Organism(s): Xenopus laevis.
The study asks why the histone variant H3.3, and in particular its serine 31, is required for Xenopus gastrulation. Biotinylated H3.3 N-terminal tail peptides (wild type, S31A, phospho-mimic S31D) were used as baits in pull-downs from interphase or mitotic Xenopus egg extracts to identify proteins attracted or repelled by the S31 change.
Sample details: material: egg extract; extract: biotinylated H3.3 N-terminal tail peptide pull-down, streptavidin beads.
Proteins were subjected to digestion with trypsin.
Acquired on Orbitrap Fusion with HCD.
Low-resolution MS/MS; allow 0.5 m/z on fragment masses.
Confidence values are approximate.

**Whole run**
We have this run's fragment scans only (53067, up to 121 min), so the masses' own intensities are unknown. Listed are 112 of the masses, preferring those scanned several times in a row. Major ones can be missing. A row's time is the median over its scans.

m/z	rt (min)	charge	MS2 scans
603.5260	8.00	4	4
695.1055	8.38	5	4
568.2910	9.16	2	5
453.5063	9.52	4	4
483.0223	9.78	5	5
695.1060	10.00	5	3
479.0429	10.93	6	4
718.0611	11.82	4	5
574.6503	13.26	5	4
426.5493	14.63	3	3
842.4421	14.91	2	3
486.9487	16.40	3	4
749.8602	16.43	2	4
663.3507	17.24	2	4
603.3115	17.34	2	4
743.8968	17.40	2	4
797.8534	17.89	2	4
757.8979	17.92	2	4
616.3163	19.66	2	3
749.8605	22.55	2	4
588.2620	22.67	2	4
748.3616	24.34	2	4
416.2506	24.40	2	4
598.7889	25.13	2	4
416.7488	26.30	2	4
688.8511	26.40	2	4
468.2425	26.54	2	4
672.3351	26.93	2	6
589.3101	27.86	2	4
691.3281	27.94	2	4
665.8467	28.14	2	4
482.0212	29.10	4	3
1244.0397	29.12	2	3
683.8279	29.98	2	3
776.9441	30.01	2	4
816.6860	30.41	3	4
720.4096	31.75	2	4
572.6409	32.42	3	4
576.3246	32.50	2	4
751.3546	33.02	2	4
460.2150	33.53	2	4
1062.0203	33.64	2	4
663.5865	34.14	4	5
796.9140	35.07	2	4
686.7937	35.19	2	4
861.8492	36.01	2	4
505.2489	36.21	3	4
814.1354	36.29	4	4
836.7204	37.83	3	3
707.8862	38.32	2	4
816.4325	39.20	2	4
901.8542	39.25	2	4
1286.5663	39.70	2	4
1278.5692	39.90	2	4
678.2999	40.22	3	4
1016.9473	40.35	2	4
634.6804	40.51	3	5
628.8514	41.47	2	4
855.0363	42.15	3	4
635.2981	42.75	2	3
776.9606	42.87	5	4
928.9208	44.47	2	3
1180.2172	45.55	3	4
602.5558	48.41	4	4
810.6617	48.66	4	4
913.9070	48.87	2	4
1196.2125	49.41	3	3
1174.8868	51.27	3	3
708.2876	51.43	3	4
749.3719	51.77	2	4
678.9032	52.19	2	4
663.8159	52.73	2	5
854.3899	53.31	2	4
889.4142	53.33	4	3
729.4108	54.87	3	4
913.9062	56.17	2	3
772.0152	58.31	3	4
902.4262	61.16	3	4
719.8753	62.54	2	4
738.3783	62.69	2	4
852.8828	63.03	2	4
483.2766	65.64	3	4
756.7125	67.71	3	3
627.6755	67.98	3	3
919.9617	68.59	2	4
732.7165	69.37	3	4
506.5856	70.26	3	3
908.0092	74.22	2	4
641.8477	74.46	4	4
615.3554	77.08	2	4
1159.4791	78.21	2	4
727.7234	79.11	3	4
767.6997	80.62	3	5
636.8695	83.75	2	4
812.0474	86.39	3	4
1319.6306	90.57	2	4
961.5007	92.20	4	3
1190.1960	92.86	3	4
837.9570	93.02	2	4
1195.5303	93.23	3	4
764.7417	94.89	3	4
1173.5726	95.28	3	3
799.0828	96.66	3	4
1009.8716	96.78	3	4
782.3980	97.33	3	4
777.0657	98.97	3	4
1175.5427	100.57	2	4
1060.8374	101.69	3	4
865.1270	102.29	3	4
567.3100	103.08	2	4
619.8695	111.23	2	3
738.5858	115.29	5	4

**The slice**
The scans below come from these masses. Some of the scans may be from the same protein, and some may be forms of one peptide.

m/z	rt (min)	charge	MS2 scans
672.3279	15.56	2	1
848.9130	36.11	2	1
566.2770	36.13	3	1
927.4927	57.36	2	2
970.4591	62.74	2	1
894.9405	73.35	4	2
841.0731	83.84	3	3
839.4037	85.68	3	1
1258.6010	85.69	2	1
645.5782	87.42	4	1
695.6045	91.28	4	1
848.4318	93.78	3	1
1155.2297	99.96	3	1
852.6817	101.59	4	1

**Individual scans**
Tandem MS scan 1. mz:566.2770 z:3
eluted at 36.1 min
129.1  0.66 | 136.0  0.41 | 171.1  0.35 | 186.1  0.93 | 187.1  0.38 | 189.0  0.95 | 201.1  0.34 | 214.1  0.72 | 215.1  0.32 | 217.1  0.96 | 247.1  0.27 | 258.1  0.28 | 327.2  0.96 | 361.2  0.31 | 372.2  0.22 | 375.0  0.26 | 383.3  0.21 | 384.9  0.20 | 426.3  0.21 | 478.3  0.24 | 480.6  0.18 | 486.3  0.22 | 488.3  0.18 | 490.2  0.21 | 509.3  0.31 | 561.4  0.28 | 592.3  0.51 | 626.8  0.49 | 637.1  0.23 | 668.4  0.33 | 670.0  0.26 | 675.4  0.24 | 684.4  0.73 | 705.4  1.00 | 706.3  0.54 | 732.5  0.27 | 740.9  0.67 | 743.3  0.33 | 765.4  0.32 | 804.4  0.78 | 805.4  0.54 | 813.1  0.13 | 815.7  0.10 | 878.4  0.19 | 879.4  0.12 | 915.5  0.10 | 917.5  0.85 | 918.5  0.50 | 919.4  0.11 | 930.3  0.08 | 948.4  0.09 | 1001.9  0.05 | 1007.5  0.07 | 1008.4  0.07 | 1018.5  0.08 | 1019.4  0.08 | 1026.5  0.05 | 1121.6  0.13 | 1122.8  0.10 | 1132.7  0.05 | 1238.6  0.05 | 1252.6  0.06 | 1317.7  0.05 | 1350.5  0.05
Peaks accounted for:
- 637.1: y_5
- 765.4: y_6
- 383.3: y_6(2+)
- 878.4: y_7
- 1007.5: y_8
- 1121.6: y_9
- 561.4: y_9(2+)
- 1252.6: y_10
- 626.8: y_10(2+)
- 684.4: y_11(2+)
- 740.9: y_12(2+)
- 217.1: b_2
- 129.1: y_1-H2O
- 258.1: y_2-NH3
- 1350.5: y_11-NH3
- 675.4: y_11-H2O(2+)
- 189.0: a_2
- 136.0: immonium Y
- 879.4: y_7 13C
Assignment: SEIDMNEIKAQYQK (0.99)

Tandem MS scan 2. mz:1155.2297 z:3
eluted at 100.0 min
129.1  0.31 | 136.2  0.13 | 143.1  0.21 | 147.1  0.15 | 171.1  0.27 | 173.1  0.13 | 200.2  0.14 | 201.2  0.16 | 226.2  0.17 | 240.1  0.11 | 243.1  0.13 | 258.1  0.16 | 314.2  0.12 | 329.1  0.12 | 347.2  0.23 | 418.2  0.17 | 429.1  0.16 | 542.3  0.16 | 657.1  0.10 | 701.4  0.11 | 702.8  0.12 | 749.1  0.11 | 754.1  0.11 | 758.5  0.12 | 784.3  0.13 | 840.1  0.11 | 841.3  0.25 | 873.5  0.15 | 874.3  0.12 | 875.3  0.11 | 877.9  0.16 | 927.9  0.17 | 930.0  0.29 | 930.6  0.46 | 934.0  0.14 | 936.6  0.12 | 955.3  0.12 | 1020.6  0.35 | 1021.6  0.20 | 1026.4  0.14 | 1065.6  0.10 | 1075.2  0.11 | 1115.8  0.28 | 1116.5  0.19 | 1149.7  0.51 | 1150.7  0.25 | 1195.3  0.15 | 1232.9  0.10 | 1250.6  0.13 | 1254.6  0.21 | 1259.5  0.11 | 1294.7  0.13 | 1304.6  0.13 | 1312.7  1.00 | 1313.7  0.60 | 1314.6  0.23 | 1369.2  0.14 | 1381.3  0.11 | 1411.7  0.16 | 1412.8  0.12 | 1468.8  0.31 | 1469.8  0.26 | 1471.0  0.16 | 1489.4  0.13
Peaks accounted for:
- 147.1: y_1
- 347.2: y_3
- 418.2: y_4
- 758.5: y_7
- 873.5: y_8
- 1020.6: y_9
- 1149.7: y_10
- 1312.7: y_11
- 1411.7: y_12
- 1468.8: y_13
- 171.1: b_2
- 934.0: b_17(2+)
- 129.1: y_1-H2O
- 1294.7: y_11-H2O
- 1254.6: y_22-H2O(2+)
- 143.1: a_2
- 657.1: y_11(2+) or b_12-H2O(2+)
- 841.3: b_8 or b_15(2+)
- 1021.6: y_9 13C
- 1150.7: y_10 13C
- 1313.7: y_11 13C
- 1412.8: y_12 13C
- 1469.8: y_13 13C
Assignment: GLEPTDDLPKYTYTSNAEGVYEFDNLLATVK (0.90)

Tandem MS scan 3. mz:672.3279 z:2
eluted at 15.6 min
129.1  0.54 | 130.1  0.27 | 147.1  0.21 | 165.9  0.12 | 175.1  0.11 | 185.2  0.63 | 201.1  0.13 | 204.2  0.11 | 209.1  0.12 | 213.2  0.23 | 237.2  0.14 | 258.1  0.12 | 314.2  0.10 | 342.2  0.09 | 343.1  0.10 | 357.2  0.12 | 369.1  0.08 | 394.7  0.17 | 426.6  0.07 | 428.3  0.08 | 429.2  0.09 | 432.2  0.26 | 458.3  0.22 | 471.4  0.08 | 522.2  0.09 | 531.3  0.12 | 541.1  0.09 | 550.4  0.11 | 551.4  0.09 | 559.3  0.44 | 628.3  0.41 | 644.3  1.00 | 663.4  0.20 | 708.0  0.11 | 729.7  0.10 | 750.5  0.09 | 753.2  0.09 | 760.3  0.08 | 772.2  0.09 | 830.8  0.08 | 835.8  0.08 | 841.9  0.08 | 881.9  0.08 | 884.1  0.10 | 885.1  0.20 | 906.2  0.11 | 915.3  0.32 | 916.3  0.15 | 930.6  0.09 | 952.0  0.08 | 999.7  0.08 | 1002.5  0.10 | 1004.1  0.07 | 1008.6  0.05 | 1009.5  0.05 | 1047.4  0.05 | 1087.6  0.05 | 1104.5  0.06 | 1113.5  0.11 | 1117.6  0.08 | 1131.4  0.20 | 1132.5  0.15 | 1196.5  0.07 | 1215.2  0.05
Peaks accounted for:
- 204.2: y_2
- 432.2: y_4
- 915.3: y_8
- 458.3: y_8(2+)
- 1002.5: y_9
- 1131.4: y_10
- 213.2: b_2
- 342.2: b_3
- 429.2: b_4
- 185.2: a_2
- 314.2: a_3
- 663.4: p-H2O(2+)
- 916.3: y_8 13C
- 1132.5: y_10 13C
Assignment: LVESPEEQPMKG (0.98)

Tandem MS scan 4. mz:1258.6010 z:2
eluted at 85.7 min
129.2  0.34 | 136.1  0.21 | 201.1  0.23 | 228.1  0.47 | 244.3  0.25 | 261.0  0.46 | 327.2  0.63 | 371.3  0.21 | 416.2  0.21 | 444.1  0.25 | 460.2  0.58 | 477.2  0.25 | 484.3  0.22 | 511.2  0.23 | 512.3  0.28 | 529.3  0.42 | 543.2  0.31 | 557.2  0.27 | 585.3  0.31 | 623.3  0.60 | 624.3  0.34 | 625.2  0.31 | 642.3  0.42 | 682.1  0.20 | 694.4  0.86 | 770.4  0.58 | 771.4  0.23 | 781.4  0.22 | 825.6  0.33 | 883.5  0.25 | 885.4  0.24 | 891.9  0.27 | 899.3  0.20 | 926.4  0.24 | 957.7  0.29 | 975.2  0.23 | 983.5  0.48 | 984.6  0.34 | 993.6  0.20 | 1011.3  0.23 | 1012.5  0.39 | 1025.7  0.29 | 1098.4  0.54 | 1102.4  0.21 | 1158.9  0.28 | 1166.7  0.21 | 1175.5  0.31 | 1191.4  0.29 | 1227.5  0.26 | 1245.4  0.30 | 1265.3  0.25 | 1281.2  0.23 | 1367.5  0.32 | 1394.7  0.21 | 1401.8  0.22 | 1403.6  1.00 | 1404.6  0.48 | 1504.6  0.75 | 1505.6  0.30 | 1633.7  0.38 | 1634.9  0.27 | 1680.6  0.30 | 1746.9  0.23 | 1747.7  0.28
Peaks accounted for:
- 261.0: y_2
- 460.2: y_4
- 623.3: y_5
- 694.4: y_6
- 825.6: y_7
- 926.4: y_8
- 983.5: y_9
- 1098.4: y_10
- 1245.4: y_11
- 1403.6: y_13
- 1504.6: y_14
- 1633.7: y_15
- 1746.9: y_16
- 228.1: b_2
- 327.2: b_3
- 529.3: b_5
- 642.3: b_6
- 770.4: b_7
- 883.5: b_8
- 1012.5: b_9
- 371.3: y_3-H2O
- 1227.5: y_11-H2O
- 511.2: b_5-H2O
- 512.3: b_5-NH3
- 136.1: immonium Y
- 771.4: b_7 13C
- 984.6: y_9 13C
- 1404.6: y_13 13C
- 1505.6: y_14 13C
- 1634.9: y_15 13C
- 1747.7: y_16 13C
Assignment: LNVSDLQLETGTFDGTMAYAQNK (0.99)

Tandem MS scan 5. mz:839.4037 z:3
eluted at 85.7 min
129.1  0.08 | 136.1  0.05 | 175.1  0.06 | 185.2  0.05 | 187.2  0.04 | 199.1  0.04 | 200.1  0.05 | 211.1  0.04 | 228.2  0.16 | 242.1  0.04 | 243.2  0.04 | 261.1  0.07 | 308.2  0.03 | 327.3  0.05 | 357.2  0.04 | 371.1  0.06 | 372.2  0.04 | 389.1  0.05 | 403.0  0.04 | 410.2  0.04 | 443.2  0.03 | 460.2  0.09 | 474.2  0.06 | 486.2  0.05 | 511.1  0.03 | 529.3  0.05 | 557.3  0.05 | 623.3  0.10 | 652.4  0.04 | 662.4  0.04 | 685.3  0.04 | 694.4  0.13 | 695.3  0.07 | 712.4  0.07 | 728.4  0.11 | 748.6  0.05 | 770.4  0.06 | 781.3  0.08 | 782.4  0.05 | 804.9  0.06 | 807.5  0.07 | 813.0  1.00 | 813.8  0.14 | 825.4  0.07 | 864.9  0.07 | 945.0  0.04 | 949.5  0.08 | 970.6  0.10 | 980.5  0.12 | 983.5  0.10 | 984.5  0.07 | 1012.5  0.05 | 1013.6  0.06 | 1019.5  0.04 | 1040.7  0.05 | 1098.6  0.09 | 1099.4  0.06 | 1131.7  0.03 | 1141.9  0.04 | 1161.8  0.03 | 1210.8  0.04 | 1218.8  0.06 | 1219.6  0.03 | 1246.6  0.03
The same neutral mass as scan 4, at another charge and at about the same time. The peaks in common include that scan's b_7, b_9, y_4, y_5, y_6, y_7, y_9 and y_10.
Peaks accounted for:
- 389.1: y_3
- 460.2: y_4
- 623.3: y_5
- 694.4: y_6
- 825.4: y_7
- 983.5: y_9
- 1098.6: y_10
- 228.2: b_2
- 327.3: b_3
- 529.3: b_5
- 770.4: b_7
- 1012.5: b_9
- 129.1: y_1-H2O
- 807.5: y_7-H2O
- 211.1: b_2-NH3
- 200.1: a_2
- 136.1: immonium Y
- 695.3: y_6 13C
- 984.5: y_9 13C
- 1099.4: y_10 13C
Assignment: LNVSDLQLETGTFDGTMAYAQNK (0.99)

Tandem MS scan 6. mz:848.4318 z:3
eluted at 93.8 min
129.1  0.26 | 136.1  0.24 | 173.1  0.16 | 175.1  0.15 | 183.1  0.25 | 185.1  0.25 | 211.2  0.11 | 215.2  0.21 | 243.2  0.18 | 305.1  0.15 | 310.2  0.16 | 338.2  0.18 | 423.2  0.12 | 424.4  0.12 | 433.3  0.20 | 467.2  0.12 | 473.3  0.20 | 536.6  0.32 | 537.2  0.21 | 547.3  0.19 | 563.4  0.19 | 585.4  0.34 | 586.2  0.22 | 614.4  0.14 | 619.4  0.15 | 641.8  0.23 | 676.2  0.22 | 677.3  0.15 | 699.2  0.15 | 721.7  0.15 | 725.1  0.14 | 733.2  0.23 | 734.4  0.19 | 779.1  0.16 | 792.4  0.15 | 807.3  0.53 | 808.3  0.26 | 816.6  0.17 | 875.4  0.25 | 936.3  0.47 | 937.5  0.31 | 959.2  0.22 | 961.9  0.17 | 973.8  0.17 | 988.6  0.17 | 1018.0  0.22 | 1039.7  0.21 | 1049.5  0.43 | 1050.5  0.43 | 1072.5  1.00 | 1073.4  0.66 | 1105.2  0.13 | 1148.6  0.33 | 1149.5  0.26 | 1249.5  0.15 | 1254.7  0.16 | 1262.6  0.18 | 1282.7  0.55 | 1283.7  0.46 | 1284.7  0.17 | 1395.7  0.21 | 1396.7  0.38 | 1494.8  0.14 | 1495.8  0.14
Peaks accounted for:
- 305.1: y_3
- 433.3: y_5
- 547.3: y_6
- 676.2: y_7
- 807.3: y_8
- 936.3: y_9
- 1049.5: y_10
- 1148.6: y_11
- 338.2: b_3
- 467.2: b_4
- 733.2: b_6
- 1072.5: b_9
- 536.6: b_9(2+)
- 585.4: b_10(2+)
- 1282.7: b_11
- 641.8: b_11(2+)
- 1395.7: b_12
- 1494.8: b_13
- 129.1: y_1-H2O
- 310.2: a_3
- 808.3: y_8 13C
- 937.5: y_9 13C
- 1073.4: b_9 13C
- 1149.5: y_11 13C
- 1283.7: b_11 13C
- 1495.8: b_13 13C
Assignment: (-17.03)-QLIEEHPNQPLLVLEMENGASAK (0.99)

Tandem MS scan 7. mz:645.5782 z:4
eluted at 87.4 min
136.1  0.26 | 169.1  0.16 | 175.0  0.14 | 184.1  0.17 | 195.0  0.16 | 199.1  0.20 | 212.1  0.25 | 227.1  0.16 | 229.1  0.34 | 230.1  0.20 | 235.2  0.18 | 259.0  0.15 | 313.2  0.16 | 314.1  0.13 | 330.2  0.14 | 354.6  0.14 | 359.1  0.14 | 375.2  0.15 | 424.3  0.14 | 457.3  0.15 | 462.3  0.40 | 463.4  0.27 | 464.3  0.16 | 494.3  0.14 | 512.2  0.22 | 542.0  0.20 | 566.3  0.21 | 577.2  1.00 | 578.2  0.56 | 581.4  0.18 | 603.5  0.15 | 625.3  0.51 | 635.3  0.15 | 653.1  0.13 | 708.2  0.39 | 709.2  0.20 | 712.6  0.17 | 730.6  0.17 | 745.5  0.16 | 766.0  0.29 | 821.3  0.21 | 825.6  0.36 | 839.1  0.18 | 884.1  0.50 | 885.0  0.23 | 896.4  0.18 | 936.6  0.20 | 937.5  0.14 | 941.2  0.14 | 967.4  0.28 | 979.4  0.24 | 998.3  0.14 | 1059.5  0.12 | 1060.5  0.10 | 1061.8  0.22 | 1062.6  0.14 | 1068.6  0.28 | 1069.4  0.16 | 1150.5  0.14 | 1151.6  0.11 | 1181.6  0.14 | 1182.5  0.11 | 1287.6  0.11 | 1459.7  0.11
Peaks accounted for:
- 175.0: y_1
- 375.2: y_3
- 462.3: y_4
- 577.2: y_5
- 708.2: y_6
- 354.6: y_6(2+)
- 821.3: y_7
- 1150.5: y_10
- 1287.6: y_11
- 884.1: y_15(2+)
- 1061.8: y_18(2+)
- 229.1: b_2
- 330.2: b_3
- 766.0: b_13(2+)
- 1059.5: b_18(2+)
- 259.0: y_2-NH3
- 212.1: b_2-NH3
- 313.2: b_3-NH3
- 896.4: b_8-H2O
- 936.6: b_16(2+) or y_8
- 709.2: y_6 13C
- 1151.6: y_10 13C
Assignment: NNTQELLTQLHHTIDLMDSVTR (0.99)

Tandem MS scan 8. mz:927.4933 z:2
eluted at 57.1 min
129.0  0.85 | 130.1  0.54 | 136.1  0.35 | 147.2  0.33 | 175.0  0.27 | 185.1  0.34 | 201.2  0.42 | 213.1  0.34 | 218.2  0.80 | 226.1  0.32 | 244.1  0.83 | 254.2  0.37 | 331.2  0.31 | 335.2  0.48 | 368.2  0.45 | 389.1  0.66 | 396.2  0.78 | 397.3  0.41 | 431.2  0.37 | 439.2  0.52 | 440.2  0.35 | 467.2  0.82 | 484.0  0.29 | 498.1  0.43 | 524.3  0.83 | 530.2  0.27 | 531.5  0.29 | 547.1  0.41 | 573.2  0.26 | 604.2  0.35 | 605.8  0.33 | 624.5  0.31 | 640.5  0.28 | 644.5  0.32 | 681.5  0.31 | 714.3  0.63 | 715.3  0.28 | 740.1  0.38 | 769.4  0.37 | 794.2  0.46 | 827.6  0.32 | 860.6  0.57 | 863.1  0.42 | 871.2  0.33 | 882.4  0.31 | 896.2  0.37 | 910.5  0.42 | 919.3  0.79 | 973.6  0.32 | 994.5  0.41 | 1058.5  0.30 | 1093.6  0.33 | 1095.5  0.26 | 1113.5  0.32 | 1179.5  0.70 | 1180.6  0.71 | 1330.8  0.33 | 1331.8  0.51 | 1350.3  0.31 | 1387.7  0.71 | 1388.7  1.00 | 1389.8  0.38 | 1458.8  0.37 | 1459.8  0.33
Peaks accounted for:
- 147.2: y_1
- 218.2: y_2
- 331.2: y_3
- 531.5: y_5
- 860.6: y_8
- 973.6: y_9
- 1330.8: y_12
- 1387.7: y_13
- 1458.8: y_14
- 396.2: b_4
- 467.2: b_5
- 524.3: b_6
- 994.5: b_10
- 1093.6: b_11
- 185.1: b_2-NH3
- 1459.8: y_14 13C
Assignment: NSGHAGPFIIVTEEAIAK (0.99)

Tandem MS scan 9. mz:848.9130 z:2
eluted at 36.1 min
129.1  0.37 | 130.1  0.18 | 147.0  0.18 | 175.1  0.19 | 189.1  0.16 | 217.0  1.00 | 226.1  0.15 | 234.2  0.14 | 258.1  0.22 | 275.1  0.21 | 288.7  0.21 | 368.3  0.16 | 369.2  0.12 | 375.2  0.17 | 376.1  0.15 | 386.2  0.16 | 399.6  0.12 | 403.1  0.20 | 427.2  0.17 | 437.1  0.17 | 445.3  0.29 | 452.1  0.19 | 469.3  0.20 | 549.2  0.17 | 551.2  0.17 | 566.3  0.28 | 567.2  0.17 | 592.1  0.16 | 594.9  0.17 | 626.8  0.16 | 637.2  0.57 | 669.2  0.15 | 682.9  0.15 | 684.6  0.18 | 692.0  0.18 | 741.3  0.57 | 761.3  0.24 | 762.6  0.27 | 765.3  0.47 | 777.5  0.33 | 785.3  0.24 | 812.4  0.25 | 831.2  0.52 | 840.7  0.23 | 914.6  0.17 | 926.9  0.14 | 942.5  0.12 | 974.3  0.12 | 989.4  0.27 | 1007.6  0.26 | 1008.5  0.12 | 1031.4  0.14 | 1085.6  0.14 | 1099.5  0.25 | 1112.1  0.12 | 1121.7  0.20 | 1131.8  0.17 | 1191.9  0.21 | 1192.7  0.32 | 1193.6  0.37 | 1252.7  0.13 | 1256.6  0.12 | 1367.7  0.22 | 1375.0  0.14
Same neutral mass as scan 1, at another charge and at about the same time. The peaks in common include scan 1's y_5, y_6, y_8, y_9, y_10, y_10(2+), y_11(2+) and y_12(2+).
Peaks accounted for:
- 147.0: y_1
- 275.1: y_2
- 566.3: y_4
- 637.2: y_5
- 765.3: y_6
- 1007.6: y_8
- 1121.7: y_9
- 1252.7: y_10
- 626.8: y_10(2+)
- 1367.7: y_11
- 684.6: y_11(2+)
- 741.3: y_12(2+)
- 217.0: b_2
- 445.3: b_4
- 129.1: y_1-H2O
- 258.1: y_2-NH3
- 549.2: y_4-NH3
- 989.4: y_8-H2O
- 427.2: b_4-H2O
- 189.1: a_2
- 1008.5: y_8 13C
Assignment: SEIDMNEIKAQYQK (0.98)

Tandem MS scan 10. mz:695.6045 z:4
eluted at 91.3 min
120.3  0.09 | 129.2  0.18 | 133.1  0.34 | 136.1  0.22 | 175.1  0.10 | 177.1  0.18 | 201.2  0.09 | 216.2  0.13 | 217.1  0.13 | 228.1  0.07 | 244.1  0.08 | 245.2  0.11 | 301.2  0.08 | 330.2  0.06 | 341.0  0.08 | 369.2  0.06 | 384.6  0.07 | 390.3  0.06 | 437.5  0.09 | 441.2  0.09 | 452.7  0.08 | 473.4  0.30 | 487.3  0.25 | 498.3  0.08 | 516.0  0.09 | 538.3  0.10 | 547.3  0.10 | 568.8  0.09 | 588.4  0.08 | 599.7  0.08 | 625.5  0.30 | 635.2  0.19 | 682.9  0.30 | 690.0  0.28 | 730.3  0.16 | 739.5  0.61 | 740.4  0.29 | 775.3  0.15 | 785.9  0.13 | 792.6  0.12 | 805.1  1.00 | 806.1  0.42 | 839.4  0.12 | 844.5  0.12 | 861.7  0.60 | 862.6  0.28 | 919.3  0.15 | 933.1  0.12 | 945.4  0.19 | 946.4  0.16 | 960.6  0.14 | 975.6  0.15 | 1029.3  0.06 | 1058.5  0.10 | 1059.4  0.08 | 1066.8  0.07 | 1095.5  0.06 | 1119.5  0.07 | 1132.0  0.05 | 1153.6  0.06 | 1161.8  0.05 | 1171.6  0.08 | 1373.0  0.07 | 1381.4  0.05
Peaks accounted for:
- 175.1: y_1
- 625.5: y_10(2+)
- 682.9: y_11(2+)
- 739.5: y_12(2+)
- 805.1: y_13(2+)
- 861.7: y_14(2+)
- 975.6: y_16(2+)
- 1161.8: y_20(2+)
- 216.2: b_2
- 201.2: b_4(2+)
- 945.4: b_10
- 473.4: b_10(2+)
- 1058.5: b_11
- 1171.6: b_12
- 244.1: y_2-H2O
- 1119.5: y_9-NH3
- 441.2: b_5-NH3
- 1153.6: b_12-H2O
- 245.2: a_3 or y_2-NH3
- 487.3: y_8(2+) or y_12-H2O(3+)
- 568.8: y_9(2+) or y_14-H2O(3+)
- 136.1: immonium Y
- 1059.4: b_11 13C
Assignment: SQGKGAGDEDLLMLDIYAIEELRSR (0.99)

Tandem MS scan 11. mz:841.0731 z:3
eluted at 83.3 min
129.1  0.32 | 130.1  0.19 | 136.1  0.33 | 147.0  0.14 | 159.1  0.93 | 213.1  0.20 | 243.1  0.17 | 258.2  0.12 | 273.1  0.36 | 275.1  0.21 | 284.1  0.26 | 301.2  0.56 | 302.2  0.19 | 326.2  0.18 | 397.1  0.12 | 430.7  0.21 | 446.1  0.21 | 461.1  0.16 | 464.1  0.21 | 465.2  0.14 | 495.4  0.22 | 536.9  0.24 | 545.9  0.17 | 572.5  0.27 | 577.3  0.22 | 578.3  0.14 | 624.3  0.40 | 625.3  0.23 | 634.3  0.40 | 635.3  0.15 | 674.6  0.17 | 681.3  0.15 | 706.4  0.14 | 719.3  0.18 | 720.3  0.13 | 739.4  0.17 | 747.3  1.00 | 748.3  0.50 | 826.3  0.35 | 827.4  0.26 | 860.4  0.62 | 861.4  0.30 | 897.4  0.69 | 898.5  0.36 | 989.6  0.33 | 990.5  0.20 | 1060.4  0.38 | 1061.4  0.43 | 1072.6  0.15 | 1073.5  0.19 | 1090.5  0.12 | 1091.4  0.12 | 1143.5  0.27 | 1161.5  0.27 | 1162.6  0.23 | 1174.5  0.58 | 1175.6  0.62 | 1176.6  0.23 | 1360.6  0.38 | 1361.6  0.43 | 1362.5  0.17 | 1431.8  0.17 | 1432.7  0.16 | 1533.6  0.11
Peaks accounted for:
- 147.0: y_1
- 719.3: y_6
- 624.3: y_12(2+)
- 739.4: y_15(2+)
- 1533.6: y_16
- 129.1: y_1-H2O
- 258.2: y_2-H2O
- 1143.5: y_24-H2O(2+)
Assignment: ESN(+0.98)LSSTLPGGTGAAADSLAEGKEEK as its M+1 isotope (0.50); alternatively TGNKPSEASSNEASSKGLDNKSANK (0.10)

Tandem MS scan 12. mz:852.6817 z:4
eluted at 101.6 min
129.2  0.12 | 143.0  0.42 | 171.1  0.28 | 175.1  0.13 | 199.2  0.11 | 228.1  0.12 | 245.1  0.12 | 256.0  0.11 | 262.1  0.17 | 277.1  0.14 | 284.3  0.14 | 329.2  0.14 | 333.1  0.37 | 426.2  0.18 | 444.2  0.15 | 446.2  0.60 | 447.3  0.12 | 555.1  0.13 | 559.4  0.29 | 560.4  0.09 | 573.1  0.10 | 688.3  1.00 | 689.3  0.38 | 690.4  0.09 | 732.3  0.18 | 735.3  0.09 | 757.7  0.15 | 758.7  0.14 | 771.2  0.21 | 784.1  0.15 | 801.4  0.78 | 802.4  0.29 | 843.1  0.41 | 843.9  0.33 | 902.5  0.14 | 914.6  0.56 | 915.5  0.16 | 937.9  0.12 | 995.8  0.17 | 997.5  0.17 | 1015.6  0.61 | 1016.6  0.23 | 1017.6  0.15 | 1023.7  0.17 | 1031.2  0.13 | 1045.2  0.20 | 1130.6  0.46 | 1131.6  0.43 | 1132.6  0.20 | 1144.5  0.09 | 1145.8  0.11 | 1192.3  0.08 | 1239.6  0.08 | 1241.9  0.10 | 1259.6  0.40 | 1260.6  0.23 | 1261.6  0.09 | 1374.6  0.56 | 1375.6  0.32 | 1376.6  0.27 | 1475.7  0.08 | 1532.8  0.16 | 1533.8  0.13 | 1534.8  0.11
Peaks accounted for:
- 175.1: y_1
- 262.1: y_2
- 333.1: y_3
- 446.2: y_4
- 559.4: y_5
- 688.3: y_6
- 801.4: y_7
- 914.6: y_8
- 1015.6: y_9
- 1130.6: y_10
- 1259.6: y_11
- 1374.6: y_12
- 1475.7: y_13
- 1532.8: y_14
- 199.2: b_2
- 732.3: b_7
- 245.1: y_2-NH3
- 997.5: y_9-H2O
- 171.1: a_2
- 843.1: b_15-H2O(2+) or y_16-H2O(2+)
- 447.3: y_4 13C
- 560.4: y_5 13C
- 689.3: y_6 13C
- 802.4: y_7 13C
- 915.5: y_8 13C
- 1016.6: y_9 13C
- 1260.6: y_11 13C
- 1375.6: y_12 13C
- 1533.8: y_14 13C
Assignment: TPAEFDAYELKHATKGLGTDEDTLIEILASR as its M+3 isotope (0.90)

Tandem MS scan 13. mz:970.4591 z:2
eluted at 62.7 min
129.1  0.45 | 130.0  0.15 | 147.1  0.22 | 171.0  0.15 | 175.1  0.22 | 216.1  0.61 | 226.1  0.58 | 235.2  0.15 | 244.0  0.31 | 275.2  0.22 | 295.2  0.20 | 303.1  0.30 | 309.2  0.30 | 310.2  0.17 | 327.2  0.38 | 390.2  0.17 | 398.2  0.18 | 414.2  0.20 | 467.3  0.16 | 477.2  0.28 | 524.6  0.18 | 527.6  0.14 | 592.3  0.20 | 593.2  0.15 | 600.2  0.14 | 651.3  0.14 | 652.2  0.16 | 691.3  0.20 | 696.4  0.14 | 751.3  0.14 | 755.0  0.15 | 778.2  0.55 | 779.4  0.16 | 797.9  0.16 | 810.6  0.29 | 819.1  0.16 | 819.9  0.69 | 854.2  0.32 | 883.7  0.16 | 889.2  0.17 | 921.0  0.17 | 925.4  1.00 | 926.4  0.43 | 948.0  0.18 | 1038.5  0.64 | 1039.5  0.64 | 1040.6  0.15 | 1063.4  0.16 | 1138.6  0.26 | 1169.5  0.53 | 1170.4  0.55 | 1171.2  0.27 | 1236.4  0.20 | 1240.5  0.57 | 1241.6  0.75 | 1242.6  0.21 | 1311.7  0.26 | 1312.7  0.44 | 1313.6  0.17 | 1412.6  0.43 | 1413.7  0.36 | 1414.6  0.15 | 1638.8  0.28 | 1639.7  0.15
Peaks accounted for:
- 147.1: y_1
- 275.2: y_3
- 390.2: y_4
- 477.2: y_5
- 592.3: y_6
- 691.3: y_7
- 778.2: y_8
- 925.4: y_9
- 1038.5: y_10
- 1169.5: y_11
- 1240.5: y_12
- 1311.7: y_13
- 1412.6: y_14
- 216.1: b_2
- 303.1: b_3
- 129.1: y_1-H2O
- 779.4: y_8 13C
- 926.4: y_9 13C
- 1413.7: y_14 13C
Assignment: SQSPQTAAMIFSVDSDAGK (0.99)

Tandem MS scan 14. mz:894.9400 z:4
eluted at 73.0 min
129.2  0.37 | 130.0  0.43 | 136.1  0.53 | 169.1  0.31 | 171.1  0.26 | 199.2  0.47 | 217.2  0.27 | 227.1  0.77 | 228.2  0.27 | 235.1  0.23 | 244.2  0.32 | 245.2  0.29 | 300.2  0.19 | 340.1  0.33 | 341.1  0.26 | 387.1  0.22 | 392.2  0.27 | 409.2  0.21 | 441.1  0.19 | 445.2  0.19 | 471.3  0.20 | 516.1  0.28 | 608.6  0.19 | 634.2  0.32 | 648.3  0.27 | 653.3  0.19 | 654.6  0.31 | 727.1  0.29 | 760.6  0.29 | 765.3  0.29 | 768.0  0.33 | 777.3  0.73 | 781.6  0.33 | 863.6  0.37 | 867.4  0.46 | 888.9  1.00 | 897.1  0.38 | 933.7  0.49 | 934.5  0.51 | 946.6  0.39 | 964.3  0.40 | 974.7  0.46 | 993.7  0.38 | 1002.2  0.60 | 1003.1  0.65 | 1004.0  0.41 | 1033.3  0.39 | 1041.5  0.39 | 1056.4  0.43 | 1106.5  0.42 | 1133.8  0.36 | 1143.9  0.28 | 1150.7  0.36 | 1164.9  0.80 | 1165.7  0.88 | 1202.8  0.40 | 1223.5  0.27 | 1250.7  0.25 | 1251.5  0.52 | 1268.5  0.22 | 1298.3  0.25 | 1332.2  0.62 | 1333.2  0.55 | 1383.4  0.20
Peaks accounted for:
- 653.3: y_6
- 445.2: y_8(2+)
- 946.6: y_9
- 648.3: y_11(2+)
- 933.7: y_16(2+)
- 1002.2: y_17(2+)
- 1164.9: y_20(2+)
- 1250.7: y_22(2+)
- 1332.2: y_23(2+)
- 1056.4: y_28(3+)
- 227.1: b_2
- 340.1: b_3
- 300.2: b_6(2+)
- 1223.5: b_22(2+)
- 199.2: a_2
- 136.1: immonium Y
Assignment: LLLASTSEVYGDPEVHPQSEEYWGHVNPIGPR (0.99)

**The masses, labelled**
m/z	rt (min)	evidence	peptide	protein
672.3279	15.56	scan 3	LVESPEEQPMKG	plin3.S
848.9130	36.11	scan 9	SEIDMNEIKAQYQK	Annexin (A0A974DTL0)
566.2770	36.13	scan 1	SEIDMNEIKAQYQK	Annexin (A0A974DTL0)
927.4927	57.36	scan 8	NSGHAGPFIIVTEEAIAK	Alanine--tRNA ligase (B1WBD3)
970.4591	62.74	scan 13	SQSPQTAAMIFSVDSDAGK	Alanine--tRNA ligase (B1WBD3)
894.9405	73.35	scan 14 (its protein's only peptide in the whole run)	LLLASTSEVYGDPEVHPQSEEYWGHVNPIGPR	UDP-glucuronic acid decarboxylase 1 (A0A974DNI6) (rests on one peptide)
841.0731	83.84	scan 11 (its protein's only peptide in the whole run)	ESN(+0.98)LSSTLPGGTGAAADSLAEGKEEK as its M+1 isotope (uncertain)	hoxc6, if the peptide is right (rests on one peptide)
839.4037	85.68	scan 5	LNVSDLQLETGTFDGTMAYAQNK	dhrs12.L
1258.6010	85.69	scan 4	LNVSDLQLETGTFDGTMAYAQNK	dhrs12.L
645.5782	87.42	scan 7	NNTQELLTQLHHTIDLMDSVTR	plin3.S
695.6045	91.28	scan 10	SQGKGAGDEDLLMLDIYAIEELRSR	Alanine--tRNA ligase (B1WBD3)
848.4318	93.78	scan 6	(-17.03)-QLIEEHPNQPLLVLEMENGASAK	Alanine--tRNA ligase (B1WBD3)
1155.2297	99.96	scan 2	GLEPTDDLPKYTYTSNAEGVYEFDNLLATVK	Alanine--tRNA ligase (B1WBD3)
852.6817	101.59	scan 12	TPAEFDAYELKHATKGLGTDEDTLIEILASR as its M+3 isotope	Annexin (A0A974DTL0)

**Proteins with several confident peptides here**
- Scans 1, 9 and 12: 2 peptides of Annexin (XELAEV_18010117mg, A0A974DTL0). These scans cover residues 106-136 and 296-309 of its 338 residues.
- Scans 2, 6, 8, 10 and 13: 5 peptides of Alanine--tRNA ligase (LOC100158432, B1WBD3). These scans cover residues 452-507, 730-747, 847-869 and 880-898 of its 968 residues.
- Scans 3 and 7: 2 peptides of Perilipin (plin3.S, Q6DE12). These scans cover residues 253-274 and 414-425 of its 425 residues.